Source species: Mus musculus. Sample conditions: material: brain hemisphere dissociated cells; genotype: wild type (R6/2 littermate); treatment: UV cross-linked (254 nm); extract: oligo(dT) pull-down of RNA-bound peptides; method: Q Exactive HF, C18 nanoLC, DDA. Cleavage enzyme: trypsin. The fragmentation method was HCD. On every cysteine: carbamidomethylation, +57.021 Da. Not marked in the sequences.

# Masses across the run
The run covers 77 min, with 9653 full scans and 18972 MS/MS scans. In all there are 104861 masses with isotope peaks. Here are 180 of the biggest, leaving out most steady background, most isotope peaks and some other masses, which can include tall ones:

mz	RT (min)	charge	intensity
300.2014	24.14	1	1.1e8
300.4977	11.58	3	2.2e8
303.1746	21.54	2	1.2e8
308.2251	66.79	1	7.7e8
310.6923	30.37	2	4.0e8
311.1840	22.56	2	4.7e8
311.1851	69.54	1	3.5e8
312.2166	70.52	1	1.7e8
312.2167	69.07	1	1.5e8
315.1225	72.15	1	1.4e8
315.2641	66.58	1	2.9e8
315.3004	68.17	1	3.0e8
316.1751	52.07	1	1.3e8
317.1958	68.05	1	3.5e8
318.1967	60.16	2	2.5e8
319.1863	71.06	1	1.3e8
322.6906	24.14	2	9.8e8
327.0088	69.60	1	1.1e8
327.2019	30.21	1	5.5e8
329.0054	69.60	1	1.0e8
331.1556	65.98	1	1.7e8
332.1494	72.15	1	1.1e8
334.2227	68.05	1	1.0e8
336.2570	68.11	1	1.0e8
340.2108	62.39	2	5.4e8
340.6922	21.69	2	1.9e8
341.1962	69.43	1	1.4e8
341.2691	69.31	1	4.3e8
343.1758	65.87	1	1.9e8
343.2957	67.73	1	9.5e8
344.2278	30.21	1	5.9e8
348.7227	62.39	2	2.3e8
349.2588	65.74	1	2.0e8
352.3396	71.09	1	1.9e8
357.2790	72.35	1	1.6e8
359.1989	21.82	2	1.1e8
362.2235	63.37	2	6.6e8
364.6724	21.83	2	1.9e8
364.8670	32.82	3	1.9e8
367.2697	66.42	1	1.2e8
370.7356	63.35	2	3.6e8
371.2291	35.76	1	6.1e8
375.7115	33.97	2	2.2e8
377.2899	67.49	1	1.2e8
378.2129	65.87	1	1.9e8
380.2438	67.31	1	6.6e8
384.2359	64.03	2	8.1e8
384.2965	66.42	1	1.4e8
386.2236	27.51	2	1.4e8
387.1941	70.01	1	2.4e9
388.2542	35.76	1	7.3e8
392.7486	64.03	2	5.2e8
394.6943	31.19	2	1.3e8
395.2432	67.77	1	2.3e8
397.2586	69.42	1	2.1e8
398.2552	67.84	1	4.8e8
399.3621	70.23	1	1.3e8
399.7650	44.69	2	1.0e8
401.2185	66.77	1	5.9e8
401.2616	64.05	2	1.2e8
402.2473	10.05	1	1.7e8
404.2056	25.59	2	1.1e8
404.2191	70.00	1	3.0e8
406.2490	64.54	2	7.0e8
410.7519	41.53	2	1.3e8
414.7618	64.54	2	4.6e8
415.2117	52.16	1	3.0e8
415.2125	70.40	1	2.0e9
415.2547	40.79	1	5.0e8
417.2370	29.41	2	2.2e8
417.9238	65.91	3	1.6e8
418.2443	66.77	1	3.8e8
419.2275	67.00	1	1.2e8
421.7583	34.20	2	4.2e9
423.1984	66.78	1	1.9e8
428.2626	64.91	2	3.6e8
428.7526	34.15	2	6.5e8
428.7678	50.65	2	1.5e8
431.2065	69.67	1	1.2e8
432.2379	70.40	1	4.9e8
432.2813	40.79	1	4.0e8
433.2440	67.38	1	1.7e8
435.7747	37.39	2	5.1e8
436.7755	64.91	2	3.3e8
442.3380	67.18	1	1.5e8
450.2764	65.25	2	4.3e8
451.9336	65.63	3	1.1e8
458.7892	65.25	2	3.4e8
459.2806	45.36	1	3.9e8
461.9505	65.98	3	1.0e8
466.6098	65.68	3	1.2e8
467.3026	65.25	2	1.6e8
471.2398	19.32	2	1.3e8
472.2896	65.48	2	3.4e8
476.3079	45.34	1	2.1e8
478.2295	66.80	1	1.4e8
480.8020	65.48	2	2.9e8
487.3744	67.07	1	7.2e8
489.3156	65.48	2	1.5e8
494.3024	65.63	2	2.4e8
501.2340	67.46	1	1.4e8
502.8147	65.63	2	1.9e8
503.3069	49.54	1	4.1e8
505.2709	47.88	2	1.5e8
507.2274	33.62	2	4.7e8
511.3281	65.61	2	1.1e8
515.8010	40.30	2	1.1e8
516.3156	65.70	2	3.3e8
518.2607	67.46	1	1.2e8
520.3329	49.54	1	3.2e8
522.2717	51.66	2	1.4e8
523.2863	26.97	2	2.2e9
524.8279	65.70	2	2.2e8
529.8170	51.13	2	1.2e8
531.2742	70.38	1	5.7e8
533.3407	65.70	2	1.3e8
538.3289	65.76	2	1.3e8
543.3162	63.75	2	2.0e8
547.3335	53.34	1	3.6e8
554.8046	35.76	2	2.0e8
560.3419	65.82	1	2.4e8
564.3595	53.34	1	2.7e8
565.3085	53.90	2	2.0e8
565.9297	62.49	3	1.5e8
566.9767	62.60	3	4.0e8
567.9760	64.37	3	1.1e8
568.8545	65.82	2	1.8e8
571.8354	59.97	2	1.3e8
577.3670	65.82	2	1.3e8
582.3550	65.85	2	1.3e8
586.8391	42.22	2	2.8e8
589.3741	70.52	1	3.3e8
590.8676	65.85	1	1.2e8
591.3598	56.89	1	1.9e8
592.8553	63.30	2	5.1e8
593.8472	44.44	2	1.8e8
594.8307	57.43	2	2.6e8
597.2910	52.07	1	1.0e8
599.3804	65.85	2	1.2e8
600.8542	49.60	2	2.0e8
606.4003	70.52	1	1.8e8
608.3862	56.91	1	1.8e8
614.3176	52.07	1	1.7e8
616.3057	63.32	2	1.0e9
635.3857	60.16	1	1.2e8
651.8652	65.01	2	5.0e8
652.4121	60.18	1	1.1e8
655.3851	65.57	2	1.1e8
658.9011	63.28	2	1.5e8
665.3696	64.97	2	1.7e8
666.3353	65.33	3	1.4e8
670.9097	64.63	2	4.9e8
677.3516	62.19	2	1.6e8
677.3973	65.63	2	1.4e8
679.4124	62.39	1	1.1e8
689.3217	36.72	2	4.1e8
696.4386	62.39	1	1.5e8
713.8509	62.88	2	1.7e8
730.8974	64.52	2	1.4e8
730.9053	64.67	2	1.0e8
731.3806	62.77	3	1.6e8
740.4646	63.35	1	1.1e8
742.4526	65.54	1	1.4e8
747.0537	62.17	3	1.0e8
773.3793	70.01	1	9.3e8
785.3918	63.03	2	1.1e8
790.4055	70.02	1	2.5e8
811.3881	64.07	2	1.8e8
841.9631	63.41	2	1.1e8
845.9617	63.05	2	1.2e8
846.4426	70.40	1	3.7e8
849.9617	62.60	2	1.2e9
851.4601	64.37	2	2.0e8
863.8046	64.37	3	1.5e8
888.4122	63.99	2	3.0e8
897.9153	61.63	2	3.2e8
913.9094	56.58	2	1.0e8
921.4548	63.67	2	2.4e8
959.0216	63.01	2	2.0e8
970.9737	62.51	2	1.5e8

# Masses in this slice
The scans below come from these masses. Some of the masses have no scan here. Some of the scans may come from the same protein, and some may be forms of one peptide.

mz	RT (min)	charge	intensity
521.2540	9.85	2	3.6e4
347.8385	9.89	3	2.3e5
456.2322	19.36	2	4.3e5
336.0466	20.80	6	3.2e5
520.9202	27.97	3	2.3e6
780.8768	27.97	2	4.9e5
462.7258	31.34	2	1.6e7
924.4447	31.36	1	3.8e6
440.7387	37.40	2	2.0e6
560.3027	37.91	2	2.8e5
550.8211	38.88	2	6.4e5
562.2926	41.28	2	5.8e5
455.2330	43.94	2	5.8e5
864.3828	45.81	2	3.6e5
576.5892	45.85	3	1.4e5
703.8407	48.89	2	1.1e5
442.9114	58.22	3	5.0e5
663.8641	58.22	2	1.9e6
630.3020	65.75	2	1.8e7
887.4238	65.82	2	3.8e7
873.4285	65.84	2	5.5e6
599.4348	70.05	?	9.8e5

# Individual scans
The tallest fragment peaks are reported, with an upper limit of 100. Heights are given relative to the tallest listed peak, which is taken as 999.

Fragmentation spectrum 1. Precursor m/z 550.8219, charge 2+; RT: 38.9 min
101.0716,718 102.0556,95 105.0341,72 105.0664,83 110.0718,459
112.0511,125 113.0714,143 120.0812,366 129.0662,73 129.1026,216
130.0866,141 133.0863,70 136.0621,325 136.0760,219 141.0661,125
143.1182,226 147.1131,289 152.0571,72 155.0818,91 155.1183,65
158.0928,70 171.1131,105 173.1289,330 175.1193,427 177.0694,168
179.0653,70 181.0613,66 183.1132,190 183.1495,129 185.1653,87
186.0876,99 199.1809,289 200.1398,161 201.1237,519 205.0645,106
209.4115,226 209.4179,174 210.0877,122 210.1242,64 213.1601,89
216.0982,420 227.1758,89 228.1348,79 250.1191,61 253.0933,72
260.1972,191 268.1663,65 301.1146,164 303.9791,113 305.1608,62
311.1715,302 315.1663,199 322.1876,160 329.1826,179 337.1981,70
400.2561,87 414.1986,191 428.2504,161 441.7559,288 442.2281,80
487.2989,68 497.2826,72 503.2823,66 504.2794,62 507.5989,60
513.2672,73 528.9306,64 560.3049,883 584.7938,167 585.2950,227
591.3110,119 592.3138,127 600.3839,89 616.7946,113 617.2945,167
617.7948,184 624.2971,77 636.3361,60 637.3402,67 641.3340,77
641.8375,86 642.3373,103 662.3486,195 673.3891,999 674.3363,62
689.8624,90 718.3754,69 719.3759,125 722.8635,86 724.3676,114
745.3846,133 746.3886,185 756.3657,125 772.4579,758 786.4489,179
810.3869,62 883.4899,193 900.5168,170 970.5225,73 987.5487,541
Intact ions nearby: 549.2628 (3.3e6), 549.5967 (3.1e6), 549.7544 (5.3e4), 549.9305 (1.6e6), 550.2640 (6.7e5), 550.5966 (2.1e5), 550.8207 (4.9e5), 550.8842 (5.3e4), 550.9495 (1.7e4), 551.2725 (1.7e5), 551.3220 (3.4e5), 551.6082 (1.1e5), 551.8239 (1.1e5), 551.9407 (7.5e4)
Leading candidate: ISQVLGNEIK (confidence 0.99)
What each peak is:
147.11: y1
260.20: y2
503.28: y4
560.30: y5
673.39: y6
337.20: y6 2+
772.46: y7
900.52: y8
987.55: y9
201.12: b2
329.18: b3
428.25: b4
129.10: y1-H2O
130.09: y1-NH3
883.49: y8-NH3
441.76: y8-H2O 2+
970.52: y9-NH3
183.11: b2-H2O
311.17: b3-H2O
173.13: a2
400.26: a4
301.11: int. GNE
315.17: int. SQV
414.20: int. LGNE
101.07: Imm-Q
102.06: Imm-E

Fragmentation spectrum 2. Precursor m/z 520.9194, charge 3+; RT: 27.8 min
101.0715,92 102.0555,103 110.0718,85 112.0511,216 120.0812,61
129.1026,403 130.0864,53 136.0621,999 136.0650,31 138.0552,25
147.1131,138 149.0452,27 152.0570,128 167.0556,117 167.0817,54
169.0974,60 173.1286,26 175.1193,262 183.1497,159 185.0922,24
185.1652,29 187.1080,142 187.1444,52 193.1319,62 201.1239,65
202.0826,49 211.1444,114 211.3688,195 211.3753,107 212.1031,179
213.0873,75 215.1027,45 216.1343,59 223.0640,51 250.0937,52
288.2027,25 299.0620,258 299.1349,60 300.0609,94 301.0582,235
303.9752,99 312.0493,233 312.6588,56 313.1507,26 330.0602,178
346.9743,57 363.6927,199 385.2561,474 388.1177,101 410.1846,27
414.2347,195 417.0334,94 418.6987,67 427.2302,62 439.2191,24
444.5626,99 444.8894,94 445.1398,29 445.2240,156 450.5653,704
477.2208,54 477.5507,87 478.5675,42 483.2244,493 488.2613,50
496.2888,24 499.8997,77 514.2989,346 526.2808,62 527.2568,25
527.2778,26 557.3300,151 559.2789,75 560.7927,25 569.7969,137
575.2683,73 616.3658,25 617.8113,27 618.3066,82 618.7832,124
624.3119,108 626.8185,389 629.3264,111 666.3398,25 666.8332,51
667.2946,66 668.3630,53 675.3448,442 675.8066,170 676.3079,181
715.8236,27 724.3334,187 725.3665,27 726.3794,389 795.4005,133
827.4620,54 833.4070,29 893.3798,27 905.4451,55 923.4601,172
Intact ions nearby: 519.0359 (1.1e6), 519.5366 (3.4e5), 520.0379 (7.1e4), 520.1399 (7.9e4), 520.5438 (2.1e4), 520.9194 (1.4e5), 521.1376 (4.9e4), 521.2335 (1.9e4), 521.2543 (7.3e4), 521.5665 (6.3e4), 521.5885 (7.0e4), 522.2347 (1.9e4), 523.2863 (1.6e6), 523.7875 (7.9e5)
Leading candidate: LPNSKQS[+79.9663]PDEPLR (confidence 0.99)
What each peak is:
175.12: y1
288.20: y2
385.26: y3
193.13: y3 2+
514.30: y4
629.33: y5
726.38: y6
363.69: y6 2+
893.38: y7
575.27: y9 2+
618.78: y10 2+
675.81: y11 2+
724.33: y12 2+
483.22: y12 3+
211.14: b2
496.29: y4-H2O
795.40: y7-H3PO4
923.46: y8-H3PO4
526.28: y9-H3PO4 2+
569.80: y10-H3PO4 2+
626.82: y11-H3PO4 2+
667.29: y11-NH3 2+
675.34: y12-H3PO4 2+
715.82: y12-NH3 2+
183.15: a2
488.26: precursor-H3PO4 3+
299.13: int. PNS
427.23: int. PNSK
101.07: Imm-Q
102.06: Imm-E
676.31: y11 2+ isotope

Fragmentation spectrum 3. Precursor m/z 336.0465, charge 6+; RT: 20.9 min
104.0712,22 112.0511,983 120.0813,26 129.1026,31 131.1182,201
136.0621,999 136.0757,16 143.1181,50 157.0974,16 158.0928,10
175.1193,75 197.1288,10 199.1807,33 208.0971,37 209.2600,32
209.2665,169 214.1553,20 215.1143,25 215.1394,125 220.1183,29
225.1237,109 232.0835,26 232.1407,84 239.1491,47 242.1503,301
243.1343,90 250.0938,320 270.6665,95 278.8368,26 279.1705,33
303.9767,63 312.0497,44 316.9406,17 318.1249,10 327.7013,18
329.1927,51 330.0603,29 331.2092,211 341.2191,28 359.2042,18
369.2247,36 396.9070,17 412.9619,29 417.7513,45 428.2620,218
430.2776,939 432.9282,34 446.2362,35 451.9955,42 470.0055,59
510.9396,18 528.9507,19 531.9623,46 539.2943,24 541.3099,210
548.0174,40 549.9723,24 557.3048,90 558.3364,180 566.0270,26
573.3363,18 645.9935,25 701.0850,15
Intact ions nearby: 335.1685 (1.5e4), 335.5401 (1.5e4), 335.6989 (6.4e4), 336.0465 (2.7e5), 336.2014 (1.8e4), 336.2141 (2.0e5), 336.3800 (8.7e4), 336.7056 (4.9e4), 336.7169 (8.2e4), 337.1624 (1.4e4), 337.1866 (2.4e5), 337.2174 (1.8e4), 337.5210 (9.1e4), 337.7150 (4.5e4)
Leading candidate: unidentified

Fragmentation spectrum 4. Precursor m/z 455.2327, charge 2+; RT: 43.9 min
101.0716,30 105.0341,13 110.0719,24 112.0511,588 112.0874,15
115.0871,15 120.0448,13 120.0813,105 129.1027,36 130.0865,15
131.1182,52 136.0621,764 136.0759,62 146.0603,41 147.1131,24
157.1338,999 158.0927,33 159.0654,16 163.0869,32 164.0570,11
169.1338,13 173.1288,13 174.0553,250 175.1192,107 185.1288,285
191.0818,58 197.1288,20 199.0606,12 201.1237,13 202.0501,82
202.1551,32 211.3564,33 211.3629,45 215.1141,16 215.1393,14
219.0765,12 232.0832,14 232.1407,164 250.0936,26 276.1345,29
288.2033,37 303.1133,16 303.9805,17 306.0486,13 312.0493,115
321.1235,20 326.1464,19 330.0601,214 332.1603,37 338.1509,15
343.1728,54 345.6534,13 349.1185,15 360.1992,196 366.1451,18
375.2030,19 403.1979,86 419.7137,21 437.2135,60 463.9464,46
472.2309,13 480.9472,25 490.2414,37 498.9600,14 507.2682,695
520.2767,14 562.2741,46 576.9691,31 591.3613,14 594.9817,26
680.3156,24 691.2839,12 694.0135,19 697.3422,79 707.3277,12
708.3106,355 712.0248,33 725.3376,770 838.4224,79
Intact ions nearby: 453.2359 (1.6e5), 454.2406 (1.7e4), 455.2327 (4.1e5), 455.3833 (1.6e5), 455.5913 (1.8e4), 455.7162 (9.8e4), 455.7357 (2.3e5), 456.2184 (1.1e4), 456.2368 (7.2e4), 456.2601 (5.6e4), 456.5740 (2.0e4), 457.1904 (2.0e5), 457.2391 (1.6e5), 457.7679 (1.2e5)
Leading candidate: ALW[+31.9898]FQGR (confidence 0.90)
What each peak is:
175.12: y1
232.14: y2
360.20: y3
507.27: y4
725.34: y5
838.42: y6
419.71: y6 2+
185.13: b2
403.20: b3
158.09: y1-NH3
215.11: y2-NH3
343.17: y3-NH3
490.24: y4-NH3
708.31: y5-NH3
157.13: a2
375.20: a3
276.13: int. FQ
332.16: int. LW[+31.9898]
338.15: int. W[+31.9898]F-CO
366.15: int. W[+31.9898]F
101.07: Imm-Q
112.09: Imm-R-NH3
120.08: Imm-F

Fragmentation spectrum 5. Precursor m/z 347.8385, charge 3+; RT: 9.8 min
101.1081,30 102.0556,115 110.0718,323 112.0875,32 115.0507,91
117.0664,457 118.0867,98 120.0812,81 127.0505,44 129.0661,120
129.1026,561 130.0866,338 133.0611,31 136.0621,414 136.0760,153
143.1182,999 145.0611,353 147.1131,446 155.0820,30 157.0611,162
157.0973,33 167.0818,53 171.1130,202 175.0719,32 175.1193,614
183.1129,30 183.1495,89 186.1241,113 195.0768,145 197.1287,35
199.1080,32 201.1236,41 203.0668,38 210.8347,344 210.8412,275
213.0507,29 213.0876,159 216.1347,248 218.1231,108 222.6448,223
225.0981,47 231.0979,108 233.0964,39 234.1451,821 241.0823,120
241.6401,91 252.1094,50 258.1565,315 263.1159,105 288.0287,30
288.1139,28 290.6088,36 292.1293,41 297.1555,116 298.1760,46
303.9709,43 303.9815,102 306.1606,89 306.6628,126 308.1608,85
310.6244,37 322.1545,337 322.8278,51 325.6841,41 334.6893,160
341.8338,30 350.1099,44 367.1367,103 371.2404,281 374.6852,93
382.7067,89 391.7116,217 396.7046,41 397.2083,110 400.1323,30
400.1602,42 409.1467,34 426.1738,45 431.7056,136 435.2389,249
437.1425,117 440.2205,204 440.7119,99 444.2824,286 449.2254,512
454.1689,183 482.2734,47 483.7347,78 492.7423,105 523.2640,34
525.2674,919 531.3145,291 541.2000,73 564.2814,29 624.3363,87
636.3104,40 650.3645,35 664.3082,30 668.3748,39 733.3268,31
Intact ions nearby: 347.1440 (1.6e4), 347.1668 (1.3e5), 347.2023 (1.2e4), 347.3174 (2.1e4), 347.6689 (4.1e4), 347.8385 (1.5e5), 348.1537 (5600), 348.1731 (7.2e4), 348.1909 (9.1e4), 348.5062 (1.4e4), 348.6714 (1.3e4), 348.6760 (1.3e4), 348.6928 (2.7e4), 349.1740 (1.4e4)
Leading candidate: GSDNHSPISK (confidence 0.99)
What each peak is:
147.11: y1
234.15: y2
444.28: y4
222.64: y4 2+
531.31: y5
668.37: y6
334.69: y6 2+
391.71: y7 2+
449.23: y8 2+
492.74: y9 2+
145.06: b2
129.10: y1-H2O
130.09: y1-NH3
216.13: y2-H2O
650.36: y6-H2O
325.68: y6-H2O 2+
382.71: y7-H2O 2+
440.22: y8-H2O 2+
440.71: y8-NH3 2+
483.73: y9-H2O 2+
127.05: b2-H2O
290.61: b6-H2O 2+
117.07: a2
341.83: precursor-H2O 3+
298.18: int. SPI
367.14: int. DNH
435.24: int. HSPI
454.17: int. SDNH
101.11: Imm-K
110.07: Imm-H

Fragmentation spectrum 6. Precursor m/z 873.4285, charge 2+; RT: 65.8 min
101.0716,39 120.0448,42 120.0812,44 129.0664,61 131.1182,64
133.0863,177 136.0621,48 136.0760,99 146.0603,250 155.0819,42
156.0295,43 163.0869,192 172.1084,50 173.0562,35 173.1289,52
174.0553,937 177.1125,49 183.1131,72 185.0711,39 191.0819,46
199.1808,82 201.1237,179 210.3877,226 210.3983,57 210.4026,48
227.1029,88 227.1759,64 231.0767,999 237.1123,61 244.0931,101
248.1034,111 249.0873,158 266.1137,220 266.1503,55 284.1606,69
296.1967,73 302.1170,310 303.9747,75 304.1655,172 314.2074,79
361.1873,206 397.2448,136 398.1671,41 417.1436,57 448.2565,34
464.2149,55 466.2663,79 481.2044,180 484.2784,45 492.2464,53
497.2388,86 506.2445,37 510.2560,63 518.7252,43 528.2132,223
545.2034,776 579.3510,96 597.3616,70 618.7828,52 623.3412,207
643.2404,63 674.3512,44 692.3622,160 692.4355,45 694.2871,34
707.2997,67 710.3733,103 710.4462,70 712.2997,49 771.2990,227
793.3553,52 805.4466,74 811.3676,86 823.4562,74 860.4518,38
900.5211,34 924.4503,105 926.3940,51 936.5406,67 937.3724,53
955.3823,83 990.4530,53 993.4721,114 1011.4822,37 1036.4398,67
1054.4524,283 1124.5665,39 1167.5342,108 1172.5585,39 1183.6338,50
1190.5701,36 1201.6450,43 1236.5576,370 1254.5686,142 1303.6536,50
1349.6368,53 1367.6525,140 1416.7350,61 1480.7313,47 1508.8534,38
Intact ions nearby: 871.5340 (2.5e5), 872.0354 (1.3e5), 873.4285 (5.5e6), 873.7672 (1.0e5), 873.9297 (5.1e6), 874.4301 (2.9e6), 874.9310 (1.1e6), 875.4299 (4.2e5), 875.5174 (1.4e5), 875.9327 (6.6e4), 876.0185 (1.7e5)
Leading candidate: GADPGM[+15.9949]PEPSVLSLLW[+3.9949]G (confidence 0.75) or GADP[+15.9949]GMPEPSVLSLLW[+3.9949]G (confidence 0.10)
The peaks do not settle the modification site.
What each peak is, assuming the first:
266.11: y2
1201.65: y11
129.07: b2
244.09: b3
398.17: b5
545.20: b6
771.30: b8
955.38: b10
1054.45: b11
1167.53: b12
1254.57: b13
1367.65: b14
1480.73: b15
248.10: y2-H2O
361.19: y3-H2O
1183.63: y11-H2O
481.20: b6-CH4SO
707.30: b8-CH4SO
937.37: b10-H2O
990.45: b11-CH4SO
1036.44: b11-H2O
1190.57: b13-CH4SO
1236.56: b13-H2O
1303.65: b14-CH4SO
1349.64: b14-H2O
1416.74: b15-CH4SO
101.07: a2
266.15: int. PSV-H2O
284.16: int. PSV
296.20: int. LSL-H2O
302.12: int. PGM[+15.9949]
314.21: int. LSL
397.24: int. PSVL
417.14: int. DPGM[+15.9949]
484.28: int. PSVLS
510.26: int. PEPSV
528.21: int. PGM[+15.9949]PE
597.36: int. PSVLSL
623.34: int. PEPSVL

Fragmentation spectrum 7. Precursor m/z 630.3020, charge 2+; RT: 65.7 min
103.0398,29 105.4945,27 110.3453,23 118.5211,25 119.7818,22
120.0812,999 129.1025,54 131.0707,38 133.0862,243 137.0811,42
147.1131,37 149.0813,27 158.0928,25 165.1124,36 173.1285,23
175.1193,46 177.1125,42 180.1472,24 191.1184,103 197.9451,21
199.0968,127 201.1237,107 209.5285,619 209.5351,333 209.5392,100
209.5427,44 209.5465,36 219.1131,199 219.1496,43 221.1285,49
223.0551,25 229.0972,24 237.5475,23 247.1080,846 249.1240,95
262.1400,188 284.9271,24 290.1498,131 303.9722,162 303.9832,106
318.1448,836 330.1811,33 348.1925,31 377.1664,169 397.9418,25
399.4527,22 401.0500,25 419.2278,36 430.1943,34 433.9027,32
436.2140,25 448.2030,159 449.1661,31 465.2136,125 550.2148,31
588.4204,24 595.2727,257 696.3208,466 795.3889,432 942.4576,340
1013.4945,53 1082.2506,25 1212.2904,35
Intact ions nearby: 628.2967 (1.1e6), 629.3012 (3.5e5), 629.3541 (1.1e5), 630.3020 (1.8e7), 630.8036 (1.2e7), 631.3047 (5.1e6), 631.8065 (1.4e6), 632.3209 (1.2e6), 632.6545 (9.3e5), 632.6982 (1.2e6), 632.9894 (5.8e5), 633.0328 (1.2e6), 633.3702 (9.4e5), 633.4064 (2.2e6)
Leading candidate: [+27.9949]-AFAFVTFADDK (confidence 0.90)
What each peak is:
147.11: y1
262.14: y2
377.17: y3
448.20: y4
595.27: y5
696.32: y6
795.39: y7
942.46: y8
1013.49: y9
247.11: b2
318.14: b3
465.21: b4
129.10: y1-H2O
430.19: y4-H2O
229.10: b2-H2O
219.11: a2
290.15: a3
173.13: int. VT-CO
201.12: int. VT
221.13: int. TF-CO
249.12: int. TF
330.18: int. FVT-H2O
348.19: int. FVT
419.23: int. AFVT
449.17: int. FADD
120.08: Imm-F

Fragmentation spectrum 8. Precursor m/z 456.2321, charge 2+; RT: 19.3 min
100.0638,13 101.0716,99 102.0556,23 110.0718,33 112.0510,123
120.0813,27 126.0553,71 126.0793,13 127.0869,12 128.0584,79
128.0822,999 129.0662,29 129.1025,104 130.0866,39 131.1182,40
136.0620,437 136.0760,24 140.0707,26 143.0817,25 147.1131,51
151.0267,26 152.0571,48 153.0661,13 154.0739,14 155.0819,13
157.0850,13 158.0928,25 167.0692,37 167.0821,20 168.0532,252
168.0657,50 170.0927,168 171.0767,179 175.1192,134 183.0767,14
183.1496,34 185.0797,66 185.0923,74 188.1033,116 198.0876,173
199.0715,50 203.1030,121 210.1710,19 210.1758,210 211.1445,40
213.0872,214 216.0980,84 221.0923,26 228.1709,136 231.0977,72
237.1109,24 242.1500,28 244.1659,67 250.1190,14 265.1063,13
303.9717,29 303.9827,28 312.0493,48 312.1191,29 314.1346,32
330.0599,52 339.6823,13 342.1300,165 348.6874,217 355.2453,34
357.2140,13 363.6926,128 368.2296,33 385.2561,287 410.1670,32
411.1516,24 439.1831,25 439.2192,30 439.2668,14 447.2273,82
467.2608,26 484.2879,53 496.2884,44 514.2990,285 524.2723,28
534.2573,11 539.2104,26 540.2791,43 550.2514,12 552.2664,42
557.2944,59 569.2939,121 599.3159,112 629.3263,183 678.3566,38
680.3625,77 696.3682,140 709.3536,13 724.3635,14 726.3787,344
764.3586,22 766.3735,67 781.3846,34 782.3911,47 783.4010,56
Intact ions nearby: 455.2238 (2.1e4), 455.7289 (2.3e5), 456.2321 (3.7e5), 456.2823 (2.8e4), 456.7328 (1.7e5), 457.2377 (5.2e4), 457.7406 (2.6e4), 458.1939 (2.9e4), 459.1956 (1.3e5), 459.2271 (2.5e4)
Leading candidate: QGPDEPLR (confidence 0.95)
What each peak is:
175.12: y1
385.26: y3
514.30: y4
629.33: y5
726.38: y6
363.69: y6 2+
783.40: y7
368.23: y3-NH3
496.29: y4-H2O
709.35: y6-NH3
766.37: y7-NH3
101.07: a1
158.09: a2
447.23: precursor-H2O 2+
342.13: int. PDE
439.18: int. PDEP
552.27: int. PDEPL
102.06: Imm-E

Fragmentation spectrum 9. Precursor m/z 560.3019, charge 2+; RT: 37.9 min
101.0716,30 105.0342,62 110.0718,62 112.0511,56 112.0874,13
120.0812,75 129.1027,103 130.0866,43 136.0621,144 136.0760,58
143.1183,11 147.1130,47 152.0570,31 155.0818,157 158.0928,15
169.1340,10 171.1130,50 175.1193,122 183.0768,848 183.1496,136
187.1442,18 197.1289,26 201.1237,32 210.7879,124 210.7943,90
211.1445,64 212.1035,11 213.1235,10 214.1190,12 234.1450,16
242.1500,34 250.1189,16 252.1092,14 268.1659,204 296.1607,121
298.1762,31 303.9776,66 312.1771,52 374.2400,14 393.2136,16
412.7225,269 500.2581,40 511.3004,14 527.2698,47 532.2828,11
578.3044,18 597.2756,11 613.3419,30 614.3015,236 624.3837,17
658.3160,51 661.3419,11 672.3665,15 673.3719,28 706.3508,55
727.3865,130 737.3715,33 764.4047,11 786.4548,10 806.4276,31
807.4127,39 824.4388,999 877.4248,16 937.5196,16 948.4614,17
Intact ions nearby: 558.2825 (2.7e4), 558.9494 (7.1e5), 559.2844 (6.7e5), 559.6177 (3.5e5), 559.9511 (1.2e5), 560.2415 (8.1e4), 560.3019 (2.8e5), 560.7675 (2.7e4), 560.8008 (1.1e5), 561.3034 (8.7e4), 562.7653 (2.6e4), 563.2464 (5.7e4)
Leading candidate: [+27.9949]-GPLPLSSQHR (confidence 0.85) or something else (confidence 0.15)
What each peak is:
175.12: y1
312.18: y2
527.27: y4
614.30: y5
727.39: y6
824.44: y7
412.72: y7 2+
937.52: y8
183.08: b2
296.16: b3
393.21: b4
158.09: y1-NH3
597.28: y5-NH3
806.43: y7-H2O
807.41: y7-NH3
155.08: a2
268.17: a3
183.15: int. PL-CO
201.12: int. LS
211.14: int. PL
298.18: int. PLS
101.07: Imm-Q
110.07: Imm-H
112.09: Imm-R-NH3

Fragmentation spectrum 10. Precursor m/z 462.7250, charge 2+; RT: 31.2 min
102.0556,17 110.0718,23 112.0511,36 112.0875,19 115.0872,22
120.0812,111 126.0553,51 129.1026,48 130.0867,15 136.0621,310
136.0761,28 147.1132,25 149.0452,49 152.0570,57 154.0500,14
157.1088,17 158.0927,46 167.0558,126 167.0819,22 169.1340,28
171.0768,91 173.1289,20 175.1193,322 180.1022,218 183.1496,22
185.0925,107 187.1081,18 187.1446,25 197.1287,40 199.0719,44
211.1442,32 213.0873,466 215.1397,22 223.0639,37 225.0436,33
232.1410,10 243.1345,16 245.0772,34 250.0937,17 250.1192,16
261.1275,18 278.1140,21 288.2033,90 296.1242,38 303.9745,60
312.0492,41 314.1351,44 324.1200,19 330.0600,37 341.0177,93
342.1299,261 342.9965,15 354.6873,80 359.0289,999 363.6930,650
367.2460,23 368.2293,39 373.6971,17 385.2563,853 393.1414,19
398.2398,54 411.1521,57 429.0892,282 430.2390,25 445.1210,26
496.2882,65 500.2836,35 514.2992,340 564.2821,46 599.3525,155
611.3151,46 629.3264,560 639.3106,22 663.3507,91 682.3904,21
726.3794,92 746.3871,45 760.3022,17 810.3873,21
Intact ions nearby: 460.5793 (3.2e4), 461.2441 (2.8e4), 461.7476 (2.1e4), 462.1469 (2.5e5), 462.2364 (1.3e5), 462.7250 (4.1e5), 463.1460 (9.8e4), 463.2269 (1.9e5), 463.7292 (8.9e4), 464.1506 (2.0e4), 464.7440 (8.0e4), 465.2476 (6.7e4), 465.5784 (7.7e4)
Compared with scan 2, the neutral mass is about 636.30 Da lighter. The peaks in common include that scan's y1, y2, y3, y4, y5, y6 and y6 2+.
Leading candidate: [-17.0265]-QSPDEPLR (confidence 0.99)
What each peak is:
175.12: y1
288.20: y2
385.26: y3
514.30: y4
629.33: y5
726.38: y6
363.69: y6 2+
199.07: b2
296.12: b3
411.15: b4
157.11: y1-H2O
158.09: y1-NH3
367.25: y3-H2O
368.23: y3-NH3
496.29: y4-H2O
611.32: y5-H2O
354.69: y6-H2O 2+
278.11: b3-H2O
393.14: b4-H2O
171.08: a2
167.08: int. SP-H2O
183.15: int. PL-CO
185.09: int. SP
211.14: int. PL
213.09: int. PD
245.08: int. DE
324.12: int. PDE-H2O
342.13: int. PDE
102.06: Imm-E
112.09: Imm-R-NH3

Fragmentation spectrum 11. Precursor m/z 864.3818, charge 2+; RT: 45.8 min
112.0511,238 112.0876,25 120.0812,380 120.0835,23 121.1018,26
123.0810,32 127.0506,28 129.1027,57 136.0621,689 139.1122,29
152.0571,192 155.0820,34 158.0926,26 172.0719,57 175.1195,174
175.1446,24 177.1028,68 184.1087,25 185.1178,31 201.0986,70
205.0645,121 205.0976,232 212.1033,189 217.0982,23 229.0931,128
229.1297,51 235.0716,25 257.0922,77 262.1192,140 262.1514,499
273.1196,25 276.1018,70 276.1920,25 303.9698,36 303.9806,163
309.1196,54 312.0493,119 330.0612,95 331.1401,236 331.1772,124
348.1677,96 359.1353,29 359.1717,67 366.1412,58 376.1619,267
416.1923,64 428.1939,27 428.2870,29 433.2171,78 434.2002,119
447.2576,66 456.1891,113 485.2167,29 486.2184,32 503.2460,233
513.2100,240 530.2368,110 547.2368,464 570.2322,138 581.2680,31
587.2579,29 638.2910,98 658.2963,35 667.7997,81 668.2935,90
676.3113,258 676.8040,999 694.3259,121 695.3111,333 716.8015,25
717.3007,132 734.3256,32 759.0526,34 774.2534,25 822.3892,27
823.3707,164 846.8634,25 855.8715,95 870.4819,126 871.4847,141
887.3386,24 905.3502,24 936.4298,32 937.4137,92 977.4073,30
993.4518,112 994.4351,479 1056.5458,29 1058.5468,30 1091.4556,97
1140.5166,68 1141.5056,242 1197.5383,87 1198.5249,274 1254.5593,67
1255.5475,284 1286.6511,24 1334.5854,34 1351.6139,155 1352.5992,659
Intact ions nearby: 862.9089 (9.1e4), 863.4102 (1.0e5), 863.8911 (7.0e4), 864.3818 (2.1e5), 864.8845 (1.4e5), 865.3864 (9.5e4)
Leading candidate: FGGNPGGFGNQGGFGN[+0.9840]SR (confidence 0.98)
What each peak is:
175.12: y1
262.15: y2
434.20: y4
581.27: y5
638.29: y6
695.31: y7
823.37: y8
937.41: y9
994.44: y10
1141.51: y11
1198.52: y12
1255.55: y13
1352.60: y14
676.80: y14 2+
205.10: b2
262.12: b3
376.16: b4
530.24: b6
587.26: b7
734.33: b8
158.09: y1-NH3
359.17: y3-H2O
416.19: y4-H2O
977.41: y10-NH3
1334.59: y14-H2O
667.80: y14-H2O 2+
668.29: y14-NH3 2+
359.14: b4-NH3
456.19: b5-NH3
513.21: b6-NH3
570.23: b7-NH3
717.30: b8-NH3
177.10: a2
348.17: a4
855.87: precursor-NH3 2+
155.08: int. PG
172.07: int. GN
184.11: int. NP-CO
212.10: int. NP
229.09: int. GGN
112.09: Imm-R-NH3
120.08: Imm-F

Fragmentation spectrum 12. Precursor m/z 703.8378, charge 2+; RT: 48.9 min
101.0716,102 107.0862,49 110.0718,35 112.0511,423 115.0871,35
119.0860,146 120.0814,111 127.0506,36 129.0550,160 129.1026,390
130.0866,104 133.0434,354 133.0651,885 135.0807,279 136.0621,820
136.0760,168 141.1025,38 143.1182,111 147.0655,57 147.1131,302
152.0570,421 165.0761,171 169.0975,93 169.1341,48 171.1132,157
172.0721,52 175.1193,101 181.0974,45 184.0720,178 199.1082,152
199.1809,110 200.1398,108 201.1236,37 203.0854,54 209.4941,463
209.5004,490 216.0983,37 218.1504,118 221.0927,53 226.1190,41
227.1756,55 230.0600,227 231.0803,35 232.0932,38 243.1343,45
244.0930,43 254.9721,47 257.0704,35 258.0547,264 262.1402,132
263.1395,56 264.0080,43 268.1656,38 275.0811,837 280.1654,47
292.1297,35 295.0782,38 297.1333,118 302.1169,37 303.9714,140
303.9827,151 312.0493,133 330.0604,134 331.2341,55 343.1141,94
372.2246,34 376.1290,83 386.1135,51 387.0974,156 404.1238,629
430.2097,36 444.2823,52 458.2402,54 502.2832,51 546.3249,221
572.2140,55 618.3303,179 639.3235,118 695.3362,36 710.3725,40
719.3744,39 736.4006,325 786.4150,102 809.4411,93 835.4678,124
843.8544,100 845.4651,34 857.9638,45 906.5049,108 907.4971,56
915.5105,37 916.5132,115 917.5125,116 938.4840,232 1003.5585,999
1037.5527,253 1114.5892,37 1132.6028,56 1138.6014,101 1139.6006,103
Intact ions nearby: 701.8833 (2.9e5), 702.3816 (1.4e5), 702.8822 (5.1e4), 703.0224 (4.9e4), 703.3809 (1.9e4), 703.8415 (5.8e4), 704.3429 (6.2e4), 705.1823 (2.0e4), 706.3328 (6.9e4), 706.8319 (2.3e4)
Leading candidate: CNEPAVW[+3.9949]SQLAK (confidence 0.90)
What each peak is:
147.11: y1
218.15: y2
331.23: y3
546.32: y5
736.40: y6
835.47: y7
906.50: y8
1003.56: y9
502.28: y9 2+
1132.60: y10
275.08: b2
404.12: b3
572.21: b5
129.10: y1-H2O
130.09: y1-NH3
200.14: y2-H2O
201.12: y2-NH3
719.37: y6-NH3
1114.59: y10-H2O
257.07: b2-H2O
258.05: b2-NH3
386.11: b3-H2O
387.10: b3-NH3
133.04: a1
376.13: a3
268.17: int. PAV
458.24: int. PAVW[+3.9949]
101.07: Imm-Q

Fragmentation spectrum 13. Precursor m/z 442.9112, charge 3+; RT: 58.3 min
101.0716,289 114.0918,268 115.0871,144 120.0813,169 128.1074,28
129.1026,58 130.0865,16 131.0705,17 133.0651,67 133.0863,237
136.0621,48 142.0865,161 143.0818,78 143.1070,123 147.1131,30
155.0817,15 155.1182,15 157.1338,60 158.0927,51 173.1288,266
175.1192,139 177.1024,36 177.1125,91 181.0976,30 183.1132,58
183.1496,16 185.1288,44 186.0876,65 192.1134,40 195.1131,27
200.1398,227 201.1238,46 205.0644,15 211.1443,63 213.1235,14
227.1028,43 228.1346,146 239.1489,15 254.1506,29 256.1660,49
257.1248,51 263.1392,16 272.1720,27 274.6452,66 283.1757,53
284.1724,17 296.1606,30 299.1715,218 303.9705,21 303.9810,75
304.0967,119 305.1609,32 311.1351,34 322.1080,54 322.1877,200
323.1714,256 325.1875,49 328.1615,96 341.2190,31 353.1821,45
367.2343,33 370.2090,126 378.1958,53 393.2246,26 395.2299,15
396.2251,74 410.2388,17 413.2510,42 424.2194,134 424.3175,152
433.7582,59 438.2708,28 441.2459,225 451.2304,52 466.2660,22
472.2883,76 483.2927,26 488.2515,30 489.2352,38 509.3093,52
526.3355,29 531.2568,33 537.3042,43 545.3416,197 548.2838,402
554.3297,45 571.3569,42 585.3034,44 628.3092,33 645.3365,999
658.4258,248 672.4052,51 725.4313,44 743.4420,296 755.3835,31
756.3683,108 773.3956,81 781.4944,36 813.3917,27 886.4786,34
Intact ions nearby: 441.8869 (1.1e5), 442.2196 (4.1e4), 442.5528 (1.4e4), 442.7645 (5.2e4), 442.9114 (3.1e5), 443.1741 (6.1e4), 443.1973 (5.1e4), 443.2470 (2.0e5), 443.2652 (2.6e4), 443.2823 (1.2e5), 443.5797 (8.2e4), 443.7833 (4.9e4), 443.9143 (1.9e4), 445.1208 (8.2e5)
Leading candidate: AALNALQPPEFR (confidence 0.99)
What each peak is:
175.12: y1
322.19: y2
451.23: y3
548.28: y4
274.65: y4 2+
645.34: y5
323.17: y5 2+
773.40: y6
886.48: y7
143.08: b2
256.17: b3
370.21: b4
441.25: b5
554.33: b6
158.09: y1-NH3
305.16: y2-NH3
531.26: y4-NH3
628.31: y5-NH3
755.38: y6-H2O
756.37: y6-NH3
378.20: y6-H2O 2+
353.18: b4-NH3
424.22: b5-NH3
537.30: b6-NH3
115.09: a2
413.25: a5
526.34: a6
157.13: int. AL-CO
185.13: int. AL
186.09: int. NA
195.11: int. PP
200.14: int. LN-CO
227.10: int. PE
228.13: int. LN
299.17: int. ALN
410.24: int. ALQP
101.07: Imm-Q
120.08: Imm-F

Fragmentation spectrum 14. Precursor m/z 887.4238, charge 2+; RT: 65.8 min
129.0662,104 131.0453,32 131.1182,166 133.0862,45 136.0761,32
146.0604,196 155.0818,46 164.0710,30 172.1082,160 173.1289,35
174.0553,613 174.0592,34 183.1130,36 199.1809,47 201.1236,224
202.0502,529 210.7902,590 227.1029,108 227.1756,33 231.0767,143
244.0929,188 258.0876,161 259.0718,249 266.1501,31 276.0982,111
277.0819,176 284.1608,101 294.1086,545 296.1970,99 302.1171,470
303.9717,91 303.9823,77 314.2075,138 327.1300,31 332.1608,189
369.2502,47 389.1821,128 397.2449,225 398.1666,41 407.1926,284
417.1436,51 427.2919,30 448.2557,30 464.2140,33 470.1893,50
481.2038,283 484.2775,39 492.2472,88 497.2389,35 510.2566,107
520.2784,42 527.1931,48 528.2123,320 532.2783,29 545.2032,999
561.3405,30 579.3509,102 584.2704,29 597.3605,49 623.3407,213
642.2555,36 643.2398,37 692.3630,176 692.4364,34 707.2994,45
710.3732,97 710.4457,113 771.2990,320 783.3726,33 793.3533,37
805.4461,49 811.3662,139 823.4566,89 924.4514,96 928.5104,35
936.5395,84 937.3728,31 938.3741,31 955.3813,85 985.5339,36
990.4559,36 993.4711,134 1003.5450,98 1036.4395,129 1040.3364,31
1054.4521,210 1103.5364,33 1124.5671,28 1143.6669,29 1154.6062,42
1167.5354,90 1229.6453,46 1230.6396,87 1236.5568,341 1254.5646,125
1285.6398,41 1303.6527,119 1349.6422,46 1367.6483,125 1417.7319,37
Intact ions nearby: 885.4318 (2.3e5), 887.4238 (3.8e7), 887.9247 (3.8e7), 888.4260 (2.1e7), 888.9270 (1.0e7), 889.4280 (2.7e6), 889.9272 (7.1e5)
Leading candidate: GADPGM[+15.9949]PEPSVLSLLW[+31.9898]G (confidence 0.85) or something else (confidence 0.15)
What each peak is:
294.11: y2
407.19: y3
520.28: y4
1003.55: y9
1229.65: y11
129.07: b2
244.09: b3
398.17: b5
545.20: b6
642.26: b7
771.30: b8
955.38: b10
1054.45: b11
1167.54: b12
1254.56: b13
1367.65: b14
276.10: y2-H2O
389.18: y3-H2O
985.53: y9-H2O
481.20: b6-CH4SO
527.19: b6-H2O
707.30: b8-CH4SO
937.37: b10-H2O
990.46: b11-CH4SO
1036.44: b11-H2O
1103.54: b12-CH4SO
1236.56: b13-H2O
1303.65: b14-CH4SO
1349.64: b14-H2O
266.15: int. PSV-H2O
284.16: int. PSV
296.20: int. LSL-H2O
302.12: int. PGM[+15.9949]
314.21: int. LSL
397.24: int. PSVL
417.14: int. DPGM[+15.9949]
427.29: int. LSLL
484.28: int. PSVLS
510.26: int. PEPSV
528.21: int. PGM[+15.9949]PE
532.28: int. SLLW[+31.9898]
597.36: int. PSVLSL
623.34: int. PEPSVL
938.37: b10-H2O isotope

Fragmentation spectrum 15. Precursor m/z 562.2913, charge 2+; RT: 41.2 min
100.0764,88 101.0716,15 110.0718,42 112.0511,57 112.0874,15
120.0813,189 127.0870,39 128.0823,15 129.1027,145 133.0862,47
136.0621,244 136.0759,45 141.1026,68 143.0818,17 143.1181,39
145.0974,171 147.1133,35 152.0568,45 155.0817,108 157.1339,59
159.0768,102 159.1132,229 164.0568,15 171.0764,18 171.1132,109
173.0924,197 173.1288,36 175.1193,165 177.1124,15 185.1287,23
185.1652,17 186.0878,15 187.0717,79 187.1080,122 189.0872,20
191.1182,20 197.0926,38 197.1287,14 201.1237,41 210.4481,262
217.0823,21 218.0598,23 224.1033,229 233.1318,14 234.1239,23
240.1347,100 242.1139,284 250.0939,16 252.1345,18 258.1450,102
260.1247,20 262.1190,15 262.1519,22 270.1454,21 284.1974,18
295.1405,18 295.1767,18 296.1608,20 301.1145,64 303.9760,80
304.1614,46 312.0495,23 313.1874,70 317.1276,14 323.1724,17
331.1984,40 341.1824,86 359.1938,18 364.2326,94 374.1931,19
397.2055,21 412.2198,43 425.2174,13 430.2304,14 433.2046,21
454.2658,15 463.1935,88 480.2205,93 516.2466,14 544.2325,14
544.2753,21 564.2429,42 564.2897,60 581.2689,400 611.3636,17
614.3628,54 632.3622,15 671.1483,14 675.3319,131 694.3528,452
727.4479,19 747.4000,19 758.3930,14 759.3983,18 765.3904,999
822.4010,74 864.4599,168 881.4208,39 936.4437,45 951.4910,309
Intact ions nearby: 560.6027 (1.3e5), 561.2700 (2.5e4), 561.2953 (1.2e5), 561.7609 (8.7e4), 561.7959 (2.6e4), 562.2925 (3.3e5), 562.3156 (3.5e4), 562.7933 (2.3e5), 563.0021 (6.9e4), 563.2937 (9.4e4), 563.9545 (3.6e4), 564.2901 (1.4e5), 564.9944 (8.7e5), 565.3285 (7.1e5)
Leading candidate: ATSVALTW[+31.9898]SR (confidence 0.90)
What each peak is:
175.12: y1
262.15: y2
480.22: y3
581.27: y4
694.35: y5
765.39: y6
864.46: y7
951.49: y8
173.09: b2
260.12: b3
359.19: b4
430.23: b5
463.19: y3-NH3
564.24: y4-NH3
374.19: y6-H2O 2+
155.08: b2-H2O
242.11: b3-H2O
341.18: b4-H2O
412.22: b5-H2O
145.10: a2
331.20: a4
143.12: int. VA-CO
157.13: int. AL-CO
159.11: int. SV-CO
171.08: int. TS-H2O
171.11: int. VA
185.13: int. AL
187.11: int. SV
189.09: int. TS
240.13: int. SVA-H2O
258.15: int. SVA
284.20: int. VAL
112.09: Imm-R-NH3

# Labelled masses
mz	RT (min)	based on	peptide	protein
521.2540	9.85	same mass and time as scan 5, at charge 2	GSDNHSPISK	Cntn1
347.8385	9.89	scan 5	GSDNHSPISK	Cntn1
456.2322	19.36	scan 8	QGPDEPLR	a variant or close relative of Tardbp
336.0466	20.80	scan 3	unknown	-
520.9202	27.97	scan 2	LPNSKQS[+79.9663]PDEPLR	Tardbp
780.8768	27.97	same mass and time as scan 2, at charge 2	LPNSKQS[+79.9663]PDEPLR	Tardbp
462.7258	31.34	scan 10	[-17.0265]-QSPDEPLR	Tardbp
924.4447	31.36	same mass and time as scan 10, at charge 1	[-17.0265]-QSPDEPLR	Tardbp
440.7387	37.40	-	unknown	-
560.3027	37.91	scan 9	[+27.9949]-GPLPLSSQHR	Matr3
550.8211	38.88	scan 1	ISQVLGNEIK	Trp53i11
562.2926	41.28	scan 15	ATSVALTW[+31.9898]SR	Cntn1
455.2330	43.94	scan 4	ALW[+31.9898]FQGR	Matr3
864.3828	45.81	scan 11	FGGNPGGFGNQGGFGN[+0.9840]SR	Tardbp
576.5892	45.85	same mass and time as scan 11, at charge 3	FGGNPGGFGNQGGFGN[+0.9840]SR	Tardbp
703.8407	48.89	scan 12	CNEPAVW[+3.9949]SQLAK	Cltc
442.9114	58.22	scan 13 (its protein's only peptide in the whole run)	AALNALQPPEFR	Vma21 (rests on one peptide)
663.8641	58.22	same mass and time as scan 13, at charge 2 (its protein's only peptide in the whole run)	AALNALQPPEFR	Vma21 (rests on one peptide)
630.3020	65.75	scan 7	[+27.9949]-AFAFVTFADDK	Tardbp
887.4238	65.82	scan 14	GADPGM[+15.9949]PEPSVLSLLW[+31.9898]G	Tomm7
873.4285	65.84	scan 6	GADPGM[+15.9949]PEPSVLSLLW[+3.9949]G (site uncertain)	Tomm7
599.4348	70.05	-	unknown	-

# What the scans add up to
- Scans 2, 7, 8, 10 and 11: 5 peptides of TAR DNA-binding protein 43 (Tardbp, Q921F2) or of its close relatives.
- Scans 4 and 9: 2 peptides of Matrin-3 (Matr3, Q8K310). These scans cover residues 93-102 and 556-562 of its 846 residues.
- Scans 5 and 15: 2 peptides of Contactin-1 (Cntn1, P12960). These scans cover residues 619-638 of its 1020 residues.